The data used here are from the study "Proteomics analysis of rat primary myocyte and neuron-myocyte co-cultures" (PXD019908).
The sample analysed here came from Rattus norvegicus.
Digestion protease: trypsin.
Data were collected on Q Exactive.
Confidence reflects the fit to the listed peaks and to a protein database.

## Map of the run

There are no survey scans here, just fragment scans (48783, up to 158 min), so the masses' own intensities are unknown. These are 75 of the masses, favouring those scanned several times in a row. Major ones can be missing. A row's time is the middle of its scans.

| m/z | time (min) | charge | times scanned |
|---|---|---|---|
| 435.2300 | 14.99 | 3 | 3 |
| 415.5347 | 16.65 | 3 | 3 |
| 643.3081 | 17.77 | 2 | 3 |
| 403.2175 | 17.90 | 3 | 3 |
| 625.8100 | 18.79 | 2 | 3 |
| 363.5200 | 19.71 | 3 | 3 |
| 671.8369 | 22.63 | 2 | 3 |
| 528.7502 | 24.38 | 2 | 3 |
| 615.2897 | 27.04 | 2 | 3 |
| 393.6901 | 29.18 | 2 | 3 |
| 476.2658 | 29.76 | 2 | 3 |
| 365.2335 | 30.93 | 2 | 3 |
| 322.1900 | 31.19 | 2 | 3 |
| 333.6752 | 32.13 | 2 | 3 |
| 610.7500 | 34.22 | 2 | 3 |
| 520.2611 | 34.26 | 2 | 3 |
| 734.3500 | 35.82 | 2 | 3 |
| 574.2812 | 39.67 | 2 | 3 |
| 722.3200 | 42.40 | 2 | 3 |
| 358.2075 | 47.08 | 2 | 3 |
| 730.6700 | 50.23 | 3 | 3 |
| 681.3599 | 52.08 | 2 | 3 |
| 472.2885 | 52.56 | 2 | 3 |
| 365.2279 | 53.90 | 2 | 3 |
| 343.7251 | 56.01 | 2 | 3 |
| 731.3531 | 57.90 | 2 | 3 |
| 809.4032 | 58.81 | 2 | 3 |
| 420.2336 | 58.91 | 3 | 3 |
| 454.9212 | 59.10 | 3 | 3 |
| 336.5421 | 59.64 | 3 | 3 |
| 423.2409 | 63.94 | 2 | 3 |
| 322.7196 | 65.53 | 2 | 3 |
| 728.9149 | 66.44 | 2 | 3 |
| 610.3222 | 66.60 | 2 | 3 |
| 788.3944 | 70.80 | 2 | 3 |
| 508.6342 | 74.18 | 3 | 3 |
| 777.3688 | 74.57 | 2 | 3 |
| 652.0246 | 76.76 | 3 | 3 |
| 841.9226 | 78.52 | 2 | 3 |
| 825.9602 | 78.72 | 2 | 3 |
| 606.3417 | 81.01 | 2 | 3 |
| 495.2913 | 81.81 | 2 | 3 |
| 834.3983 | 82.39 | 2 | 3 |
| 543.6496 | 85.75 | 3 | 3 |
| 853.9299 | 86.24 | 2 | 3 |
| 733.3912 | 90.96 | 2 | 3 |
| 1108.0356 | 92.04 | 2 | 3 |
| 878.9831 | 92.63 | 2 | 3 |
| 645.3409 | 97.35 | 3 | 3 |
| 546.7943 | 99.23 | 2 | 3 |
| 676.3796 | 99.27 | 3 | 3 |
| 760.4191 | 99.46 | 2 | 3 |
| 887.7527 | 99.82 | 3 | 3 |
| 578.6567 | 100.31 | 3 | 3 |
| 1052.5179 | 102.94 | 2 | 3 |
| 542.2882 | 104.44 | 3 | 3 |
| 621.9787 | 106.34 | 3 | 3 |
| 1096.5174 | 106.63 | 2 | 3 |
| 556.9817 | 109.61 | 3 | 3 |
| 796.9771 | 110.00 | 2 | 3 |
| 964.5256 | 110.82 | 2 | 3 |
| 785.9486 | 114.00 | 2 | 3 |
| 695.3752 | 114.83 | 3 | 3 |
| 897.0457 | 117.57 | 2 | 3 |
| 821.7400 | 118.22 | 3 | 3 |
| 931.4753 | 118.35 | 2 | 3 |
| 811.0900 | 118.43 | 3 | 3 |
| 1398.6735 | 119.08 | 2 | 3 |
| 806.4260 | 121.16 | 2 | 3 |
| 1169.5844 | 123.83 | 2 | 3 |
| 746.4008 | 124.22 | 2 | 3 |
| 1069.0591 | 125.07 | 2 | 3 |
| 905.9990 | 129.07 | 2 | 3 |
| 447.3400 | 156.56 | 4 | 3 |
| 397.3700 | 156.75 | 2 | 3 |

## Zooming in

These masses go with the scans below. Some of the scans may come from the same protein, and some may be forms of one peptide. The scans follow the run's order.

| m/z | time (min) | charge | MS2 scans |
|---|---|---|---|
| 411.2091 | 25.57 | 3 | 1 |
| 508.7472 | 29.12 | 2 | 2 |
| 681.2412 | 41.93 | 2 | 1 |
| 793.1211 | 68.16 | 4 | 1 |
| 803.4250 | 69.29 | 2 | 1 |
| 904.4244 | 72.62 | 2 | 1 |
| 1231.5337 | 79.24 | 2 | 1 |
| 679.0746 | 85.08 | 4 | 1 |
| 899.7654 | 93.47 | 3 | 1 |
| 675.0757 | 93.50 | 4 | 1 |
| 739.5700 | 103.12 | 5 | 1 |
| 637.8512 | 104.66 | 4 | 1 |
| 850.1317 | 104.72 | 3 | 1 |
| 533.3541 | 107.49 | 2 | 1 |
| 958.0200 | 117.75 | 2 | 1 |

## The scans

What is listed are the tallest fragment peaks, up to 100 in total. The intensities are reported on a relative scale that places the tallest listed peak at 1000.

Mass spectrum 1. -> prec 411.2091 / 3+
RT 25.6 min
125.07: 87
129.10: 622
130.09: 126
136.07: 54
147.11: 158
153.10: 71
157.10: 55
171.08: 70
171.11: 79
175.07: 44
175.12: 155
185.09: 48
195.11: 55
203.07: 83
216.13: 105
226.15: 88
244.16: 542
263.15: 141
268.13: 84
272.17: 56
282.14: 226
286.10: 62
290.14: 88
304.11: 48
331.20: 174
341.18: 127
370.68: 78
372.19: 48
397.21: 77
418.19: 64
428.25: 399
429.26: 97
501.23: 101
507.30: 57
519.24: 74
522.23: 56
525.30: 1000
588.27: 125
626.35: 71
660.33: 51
Fragment ions: 525.30 (y5) | 129.10 (y1-H2O) | 244.16 (y2) | 428.25 (y4) | 282.14 (internal PPS) | 331.20 (y3) | 147.11 (y1) | 263.15 (y5^2+) | 130.09 (y1-NH3) | 588.27 (b6-H2O) | 216.13 (b2) | 501.23 (b5-H2O) | 226.15 (y2-H2O) | 203.07 (internal SD) | 519.24 (b5) | 626.35 (y6) | 418.19 (b4) | 286.10 (internal SDT-H2O) | 507.30 (y5-H2O) | 157.10 (y3-H2O^2+) | 195.11 (internal PP) | 304.11 (internal SDT) | 185.09 (internal PS) | 175.07 (internal SD-CO)
Proposed peptide: SKSDTSTPPSPK
Certainty: almost certain, 99%

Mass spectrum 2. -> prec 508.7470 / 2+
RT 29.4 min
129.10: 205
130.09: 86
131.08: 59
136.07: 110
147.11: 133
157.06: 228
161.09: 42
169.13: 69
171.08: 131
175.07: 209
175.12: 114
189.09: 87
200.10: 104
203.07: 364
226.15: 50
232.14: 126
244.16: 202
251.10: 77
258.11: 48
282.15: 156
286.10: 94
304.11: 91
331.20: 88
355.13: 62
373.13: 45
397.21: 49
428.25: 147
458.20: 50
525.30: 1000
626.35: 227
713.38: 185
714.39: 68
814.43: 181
Compared with scan 1, the neutral mass is about 215.13 Da lighter. The peaks in common include that scan's y1, y2, y3, y4, y5 and y6. Shifted by that mass: that scan's b4 to 203.07 (b2 here), b5 to 304.11 (b3 here).
Fragment ions: 525.30 (y5) | 203.07 (b2) | 626.35 (y6) | 175.07 (a2) | 129.10 (y1-H2O) | 244.16 (y2) | 713.38 (y7) | 814.43 (y8) | 282.15 (internal PPS) | 428.25 (y4) | 147.11 (y1) | 171.08 (internal TS-H2O) | 286.10 (b3-H2O) | 304.11 (b3) | 331.20 (y3) | 189.09 (internal TS) | 130.09 (y1-NH3) | 226.15 (y2-H2O) | 373.13 (b4-H2O) | 161.09 (internal TS-CO)
Proposed peptide: SDTSTPPSPK
Certainty: almost certain, 99%

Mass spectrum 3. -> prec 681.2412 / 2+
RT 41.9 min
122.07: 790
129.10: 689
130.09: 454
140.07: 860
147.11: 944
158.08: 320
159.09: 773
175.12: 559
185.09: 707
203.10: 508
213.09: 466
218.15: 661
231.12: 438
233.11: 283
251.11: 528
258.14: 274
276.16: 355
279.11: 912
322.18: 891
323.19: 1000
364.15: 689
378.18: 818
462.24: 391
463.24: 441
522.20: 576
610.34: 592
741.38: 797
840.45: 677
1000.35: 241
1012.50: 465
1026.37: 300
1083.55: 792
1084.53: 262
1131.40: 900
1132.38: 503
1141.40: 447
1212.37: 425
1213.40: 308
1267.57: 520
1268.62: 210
Fragment ions: none made
Proposed peptide: unidentified

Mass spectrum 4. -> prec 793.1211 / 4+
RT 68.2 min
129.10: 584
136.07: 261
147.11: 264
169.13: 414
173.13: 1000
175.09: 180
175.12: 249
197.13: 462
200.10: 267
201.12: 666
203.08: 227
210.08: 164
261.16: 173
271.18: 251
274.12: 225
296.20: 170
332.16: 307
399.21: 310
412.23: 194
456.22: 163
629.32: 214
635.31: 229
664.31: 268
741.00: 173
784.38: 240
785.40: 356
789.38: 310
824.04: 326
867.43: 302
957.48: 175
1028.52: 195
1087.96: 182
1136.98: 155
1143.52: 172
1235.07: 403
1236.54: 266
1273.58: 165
Fragment ions: 173.13 (a2) | 201.12 (b2) | 129.10 (y1-H2O) | 1235.07 (y22^2+) | 332.16 (b3) | 200.10 (internal AAG) | 147.11 (y1) | 136.07 (imm(Y)) | 274.12 (internal MAA) | 412.23 (y4) | 296.20 (internal VPV) | 1273.58 (y11) | 456.22 (b5-H2O)
Proposed peptide: SIMAAAGVPVVEGYHGNDQSDEC(cam)LKEHAGK
Certainty: about even, 60%

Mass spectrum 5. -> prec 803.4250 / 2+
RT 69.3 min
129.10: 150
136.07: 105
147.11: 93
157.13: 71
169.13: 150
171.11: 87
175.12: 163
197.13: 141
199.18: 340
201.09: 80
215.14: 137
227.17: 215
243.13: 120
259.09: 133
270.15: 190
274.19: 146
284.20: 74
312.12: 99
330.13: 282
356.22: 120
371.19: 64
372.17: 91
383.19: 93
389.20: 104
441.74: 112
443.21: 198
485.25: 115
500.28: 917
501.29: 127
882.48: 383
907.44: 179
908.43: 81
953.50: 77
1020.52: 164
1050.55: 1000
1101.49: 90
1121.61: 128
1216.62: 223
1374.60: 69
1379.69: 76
Fragment ions: 1050.55 (y10) | 500.28 (y4) | 882.48 (y8) | 199.18 (a2) | 330.13 (internal EEA) | 227.17 (b2) | 443.21 (internal IEEA) | 175.12 (y1) | 274.19 (y2) | 215.14 (internal IE-CO) | 259.09 (internal EE) | 1121.61 (y11) | 356.22 (b3) | 243.13 (internal IE) | 485.25 (b4) | 441.74 (y8^2+) | 312.12 (internal EEA-H2O) | 383.19 (internal PGID) | 171.11 (internal GI) | 201.09 (internal EA) | 953.50 (y9) | 1379.69 (y13)
Proposed peptide: IIEEAPAPGIDPEVR
Certainty: almost certain, 99%

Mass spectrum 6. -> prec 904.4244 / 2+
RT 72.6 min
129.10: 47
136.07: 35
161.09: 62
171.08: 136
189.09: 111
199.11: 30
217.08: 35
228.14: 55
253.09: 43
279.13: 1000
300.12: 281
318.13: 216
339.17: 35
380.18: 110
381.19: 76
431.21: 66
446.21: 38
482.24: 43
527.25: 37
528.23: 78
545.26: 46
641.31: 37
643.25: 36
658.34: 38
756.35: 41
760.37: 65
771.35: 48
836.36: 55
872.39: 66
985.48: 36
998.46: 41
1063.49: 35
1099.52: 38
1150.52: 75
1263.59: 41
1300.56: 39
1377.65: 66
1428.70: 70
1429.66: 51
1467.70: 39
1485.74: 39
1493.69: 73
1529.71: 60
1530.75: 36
Fragment ions: 279.13 (y2) | 300.12 (b3-H2O) | 318.13 (b3) | 171.08 (b2-H2O) | 189.09 (b2) | 380.18 (y3) | 528.23 (b5-NH3) | 381.19 (internal HDK) | 1150.52 (y9) | 1428.70 (b12) | 1377.65 (y11) | 431.21 (b4) | 760.37 (y6) | 161.09 (a2) | 1529.71 (b13) | 228.14 (internal LN) | 545.26 (b5) | 253.09 (internal HD) | 482.24 (internal HDKT) | 1263.59 (y10) | 756.35 (b7-NH3) | 1300.56 (b11) | 658.34 (b6) | 641.31 (b6-NH3) | 527.25 (b5-H2O) | 217.08 (internal SE) | 136.07 (imm(Y)) | 199.11 (internal TP)
Proposed peptide: TSELNLDQFHDKTPY
Certainty: almost certain, 99%

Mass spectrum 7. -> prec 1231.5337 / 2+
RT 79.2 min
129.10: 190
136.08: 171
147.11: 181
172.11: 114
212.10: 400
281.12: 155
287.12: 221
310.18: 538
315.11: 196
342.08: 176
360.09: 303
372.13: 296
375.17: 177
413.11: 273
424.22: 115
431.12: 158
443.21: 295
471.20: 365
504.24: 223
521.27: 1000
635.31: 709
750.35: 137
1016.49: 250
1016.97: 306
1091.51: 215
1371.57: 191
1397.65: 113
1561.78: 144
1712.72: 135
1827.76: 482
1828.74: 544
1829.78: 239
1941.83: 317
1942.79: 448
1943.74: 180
Fragment ions: 521.27 (y4) | 635.31 (y5) | 310.18 (y2) | 1827.76 (b16) | 212.10 (internal NP) | 1941.83 (b17) | 360.09 (b3) | 372.13 (internal PGC(cam)G) | 413.11 (b4-H2O) | 1016.49 (y17^2+) | 504.24 (y4-NH3) | 1091.51 (y9) | 315.11 (internal PGC(cam)) | 1371.57 (b12) | 129.10 (y1-H2O) | 147.11 (y1) | 375.17 (internal PNY) | 342.08 (b3-H2O) | 136.08 (imm(Y)) | 431.12 (b4) | 1561.78 (y12) | 750.35 (y6) | 1712.72 (b15) | 424.22 (y3)
Proposed peptide: C(pyrocam)ESAPGC(cam)GVWQRPMIDNPNYK
Certainty: more likely than not, 70%

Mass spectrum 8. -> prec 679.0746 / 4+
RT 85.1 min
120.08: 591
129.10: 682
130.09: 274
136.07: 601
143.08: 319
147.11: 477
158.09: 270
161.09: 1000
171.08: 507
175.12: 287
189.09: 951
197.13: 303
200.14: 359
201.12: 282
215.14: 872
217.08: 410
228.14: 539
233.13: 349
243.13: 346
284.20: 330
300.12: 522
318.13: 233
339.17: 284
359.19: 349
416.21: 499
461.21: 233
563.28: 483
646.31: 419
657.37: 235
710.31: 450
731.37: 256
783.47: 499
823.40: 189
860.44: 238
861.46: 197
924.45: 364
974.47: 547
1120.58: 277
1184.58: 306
Relative to scan 6, the neutral mass is about 905.44 Da heavier. Shared peaks include scan 6's b2 and b3. Shifted by that mass: that scan's y2 to 1184.58 (y10 here).
Fragment ions: 161.09 (a2) | 189.09 (b2) | 215.14 (internal TI) | 129.10 (y1-H2O) | 136.07 (imm(Y)) | 120.08 (imm(F)) | 228.14 (internal LN) | 300.12 (b3-H2O) | 171.08 (b2-H2O) | 416.21 (y4) | 563.28 (y5) | 147.11 (y1) | 710.31 (y6) | 646.31 (y6-CH4SO) | 217.08 (internal SE) | 924.45 (y8) | 200.14 (internal LN-CO) | 359.19 (y3) | 243.13 (internal EL) | 1184.58 (y10) | 197.13 (internal TI-H2O) | 130.09 (y1-NH3) | 318.13 (b3) | 823.40 (y7)
Proposed peptide: TSELNLDQFHDKTPYTIM(ox)FGPDK
Certainty: highly likely, 90%

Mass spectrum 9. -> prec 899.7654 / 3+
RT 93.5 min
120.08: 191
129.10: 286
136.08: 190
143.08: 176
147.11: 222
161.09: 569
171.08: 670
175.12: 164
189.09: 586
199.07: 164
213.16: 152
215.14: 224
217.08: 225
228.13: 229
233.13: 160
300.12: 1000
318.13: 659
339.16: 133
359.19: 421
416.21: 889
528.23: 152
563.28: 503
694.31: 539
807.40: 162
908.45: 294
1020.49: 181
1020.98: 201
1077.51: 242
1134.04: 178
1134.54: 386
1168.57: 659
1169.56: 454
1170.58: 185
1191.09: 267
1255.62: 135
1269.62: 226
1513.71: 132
Against scan 8, the neutral mass is about 15.99 Da lighter. Shared peaks include that scan's b2, b3, y1, y3, y4 and y5. Moved by the same mass: scan 8's y6 to 694.31, y7 to 807.40, y8 to 908.45, y10 to 1168.57.
Fragment ions: 300.12 (b3-H2O) | 416.21 (y4) | 171.08 (b2-H2O) | 318.13 (b3) | 1168.57 (y10) | 189.09 (b2) | 161.09 (a2) | 694.31 (y6) | 563.28 (y5) | 359.19 (y3) | 1134.54 (y19^2+ isotope) | 908.45 (y8) | 129.10 (y1-H2O) | 228.13 (internal LN) | 1269.62 (y11) | 217.08 (internal SE) | 215.14 (internal TI) | 147.11 (y1) | 120.08 (imm(F)) | 136.08 (imm(Y)) | 1020.49 (y17^2+) | 1134.04 (y19^2+) | 199.07 (internal SE-H2O) | 807.40 (y7) | 528.23 (b5-NH3)
Proposed peptide: TSELNLDQFHDKTPYTIMFGPDK
Certainty: almost certain, 99%

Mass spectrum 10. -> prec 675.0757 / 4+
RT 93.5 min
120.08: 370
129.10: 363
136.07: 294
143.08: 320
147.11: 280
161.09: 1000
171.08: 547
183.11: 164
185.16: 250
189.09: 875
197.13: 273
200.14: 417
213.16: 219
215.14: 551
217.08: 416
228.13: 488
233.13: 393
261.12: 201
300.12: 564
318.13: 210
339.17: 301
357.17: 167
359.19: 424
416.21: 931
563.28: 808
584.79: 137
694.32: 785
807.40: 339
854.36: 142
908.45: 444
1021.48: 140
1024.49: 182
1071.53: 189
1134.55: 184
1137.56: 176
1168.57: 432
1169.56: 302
Same neutral mass as scan 9, in a different charge state and at about the same time. Recurring here: scan 9's y1, y3, y4, y5, y6, y7, y8 and y10.
Fragment ions: 161.09 (a2) | 416.21 (y4) | 189.09 (b2) | 563.28 (y5) | 694.32 (y6) | 300.12 (b3-H2O) | 215.14 (internal TI) | 171.08 (b2-H2O) | 228.13 (internal LN) | 908.45 (y8) | 1168.57 (y10) | 359.19 (y3) | 200.14 (internal LN-CO) | 217.08 (internal SE) | 233.13 (internal PY-CO) | 120.08 (imm(F)) | 129.10 (y1-H2O) | 807.40 (y7) | 339.17 (internal ELN-H2O) | 136.07 (imm(Y)) | 147.11 (y1) | 197.13 (internal TI-H2O) | 318.13 (b3) | 261.12 (internal PY) | 1071.53 (y9) | 357.17 (internal ELN) | 584.79 (y10^2+)
Proposed peptide: TSELNLDQFHDKTPYTIMFGPDK
Certainty: almost certain, 99%

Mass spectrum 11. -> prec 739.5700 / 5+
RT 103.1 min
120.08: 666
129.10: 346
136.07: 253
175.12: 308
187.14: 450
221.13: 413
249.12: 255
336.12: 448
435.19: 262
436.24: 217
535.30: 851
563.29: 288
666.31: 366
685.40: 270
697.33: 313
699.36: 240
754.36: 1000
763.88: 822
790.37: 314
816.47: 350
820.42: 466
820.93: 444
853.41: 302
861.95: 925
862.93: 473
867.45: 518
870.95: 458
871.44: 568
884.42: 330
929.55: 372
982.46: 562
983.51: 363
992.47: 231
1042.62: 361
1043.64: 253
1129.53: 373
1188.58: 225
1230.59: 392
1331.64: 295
Fragment ions: none made
Proposed peptide: no reliable match

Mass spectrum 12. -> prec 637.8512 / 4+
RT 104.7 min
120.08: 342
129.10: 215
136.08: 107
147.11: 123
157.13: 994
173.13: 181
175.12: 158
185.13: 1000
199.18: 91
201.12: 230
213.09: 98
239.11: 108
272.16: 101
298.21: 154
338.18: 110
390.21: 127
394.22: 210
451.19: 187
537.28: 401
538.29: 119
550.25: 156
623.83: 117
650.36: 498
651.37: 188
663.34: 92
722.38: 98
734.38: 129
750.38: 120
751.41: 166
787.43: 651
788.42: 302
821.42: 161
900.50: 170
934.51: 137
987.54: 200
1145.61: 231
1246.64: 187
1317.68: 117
Fragment ions: 185.13 (b2) | 157.13 (a2) | 787.43 (y6) | 650.36 (y5) | 537.28 (y4) | 120.08 (imm(F)) | 1145.61 (y10) | 201.12 (internal LS) | 394.22 (y6^2+) | 987.54 (y8) | 651.37 (y18^3+) | 1246.64 (y11) | 451.19 (internal PDTH) | 173.13 (internal LS-CO) | 900.50 (y7) | 751.41 (y14^2+) | 175.12 (y1) | 298.21 (b3) | 934.51 (b9) | 390.21 (y3) | 1317.68 (y12) | 623.83 (y11^2+) | 338.18 (internal THV) | 239.11 (internal TH) | 213.09 (internal PD)
Proposed peptide: LALSPDTHVLALATGTSIHLFNTR
Certainty: almost certain, 99%

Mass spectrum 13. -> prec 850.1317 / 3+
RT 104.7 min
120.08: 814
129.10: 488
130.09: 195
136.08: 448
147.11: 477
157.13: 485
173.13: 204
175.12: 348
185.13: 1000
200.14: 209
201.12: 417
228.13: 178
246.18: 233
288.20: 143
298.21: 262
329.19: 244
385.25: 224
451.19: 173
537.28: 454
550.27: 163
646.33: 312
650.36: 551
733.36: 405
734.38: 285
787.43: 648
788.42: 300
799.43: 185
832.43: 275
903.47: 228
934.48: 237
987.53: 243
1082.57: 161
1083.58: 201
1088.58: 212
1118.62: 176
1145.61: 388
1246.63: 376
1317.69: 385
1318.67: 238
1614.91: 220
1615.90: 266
The same neutral mass as scan 12, at another charge and at about the same time. Shared peaks include scan 12's y1, y4, y5, y6, y8, y10, y11 and y12.
Fragment ions: 185.13 (b2) | 120.08 (imm(F)) | 787.43 (y6) | 650.36 (y5) | 157.13 (a2) | 537.28 (y4) | 201.12 (internal LS) | 1145.61 (y10) | 1317.69 (y12) | 1246.63 (y11) | 175.12 (y1) | 1615.90 (y15 isotope) | 298.21 (b3) | 987.53 (y8) | 934.48 (b9) | 385.25 (b4) | 1614.91 (y15) | 1088.58 (y9) | 173.13 (internal LS-CO) | 799.43 (y15-NH3^2+) | 1118.62 (b11) | 451.19 (internal PDTH) | 1082.57 (y20^2+)
Proposed peptide: LALSPDTHVLALATGTSIHLFNTR
Certainty: almost certain, 99%

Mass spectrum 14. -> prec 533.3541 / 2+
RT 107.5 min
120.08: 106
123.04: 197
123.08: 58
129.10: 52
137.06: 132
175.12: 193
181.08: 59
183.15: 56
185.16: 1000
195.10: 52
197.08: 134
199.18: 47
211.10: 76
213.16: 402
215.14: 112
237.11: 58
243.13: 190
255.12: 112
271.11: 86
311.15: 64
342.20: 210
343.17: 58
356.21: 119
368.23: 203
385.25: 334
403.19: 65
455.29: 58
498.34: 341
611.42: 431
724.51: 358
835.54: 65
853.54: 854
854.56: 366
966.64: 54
Fragment ions: 185.16 (a2) | 853.54 (y7) | 611.42 (y5) | 213.16 (b2) | 724.51 (y6) | 498.34 (y4) | 385.25 (y3) | 342.20 (b3) | 368.23 (y3-NH3) | 175.12 (y1) | 243.13 (internal IE) | 215.14 (internal IE-CO) | 835.54 (y7-H2O) | 455.29 (b4) | 966.64 (y8)
Proposed peptide: VIELLLPIR
Certainty: almost certain, 99%

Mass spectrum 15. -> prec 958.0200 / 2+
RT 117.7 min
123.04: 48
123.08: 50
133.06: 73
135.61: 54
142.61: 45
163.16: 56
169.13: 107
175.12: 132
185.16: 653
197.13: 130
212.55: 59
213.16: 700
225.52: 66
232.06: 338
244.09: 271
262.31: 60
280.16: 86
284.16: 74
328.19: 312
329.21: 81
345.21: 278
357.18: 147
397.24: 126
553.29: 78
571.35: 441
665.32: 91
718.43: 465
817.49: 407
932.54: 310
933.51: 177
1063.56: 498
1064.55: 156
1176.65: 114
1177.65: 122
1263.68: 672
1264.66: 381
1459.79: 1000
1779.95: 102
Fragment ions: 1459.79 (y13) | 213.16 (b2) | 1263.68 (y11) | 185.16 (a2) | 1063.56 (y9) | 718.43 (y6) | 571.35 (y5) | 817.49 (y7) | 328.19 (b3) | 932.54 (y8) | 244.09 (internal DQ) | 175.12 (y1) | 197.13 (internal PV) | 1177.65 (y10 isotope) | 1176.65 (y10) | 169.13 (internal PV-CO) | 553.29 (b5) | 284.16 (internal PVS)
Proposed peptide: VLDQPVSLMDVFPTVVR
Certainty: almost certain, 99%

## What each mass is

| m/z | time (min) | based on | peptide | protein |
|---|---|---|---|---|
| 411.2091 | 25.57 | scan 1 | SKSDTSTPPSPK | Canx |
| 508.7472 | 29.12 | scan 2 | SDTSTPPSPK | Canx |
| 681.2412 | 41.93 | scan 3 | unknown | - |
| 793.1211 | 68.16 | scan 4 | SIMAAAGVPVVEGYHGNDQSDEC(cam)LKEHAGK (uncertain) | Mccc1, if the peptide is right |
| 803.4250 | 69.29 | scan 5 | IIEEAPAPGIDPEVR | Mccc1 |
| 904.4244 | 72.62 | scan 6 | TSELNLDQFHDKTPY | Canx |
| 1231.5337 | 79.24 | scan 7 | C(pyrocam)ESAPGC(cam)GVWQRPMIDNPNYK (uncertain) | Canx, if the peptide is right |
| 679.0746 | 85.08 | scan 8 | TSELNLDQFHDKTPYTIM(ox)FGPDK | Canx |
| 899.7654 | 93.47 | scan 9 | TSELNLDQFHDKTPYTIMFGPDK | Canx |
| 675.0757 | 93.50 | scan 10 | TSELNLDQFHDKTPYTIMFGPDK | Canx |
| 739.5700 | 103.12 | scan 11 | unknown | - |
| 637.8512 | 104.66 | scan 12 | LALSPDTHVLALATGTSIHLFNTR | Tbl2 |
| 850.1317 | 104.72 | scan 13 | LALSPDTHVLALATGTSIHLFNTR | Tbl2 |
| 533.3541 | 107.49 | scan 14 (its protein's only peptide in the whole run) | VIELLLPIR | Ttc38 (rests on one peptide) |
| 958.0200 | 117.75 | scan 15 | VLDQPVSLMDVFPTVVR | Arsl |

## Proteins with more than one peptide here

- Scans 1, 2, 6, 8, 9 and 10: 4 peptides of Calnexin (Canx, P35565). These scans cover residues 47-58 and 172-194 of its 591 residues. Scan 7 may belong here too.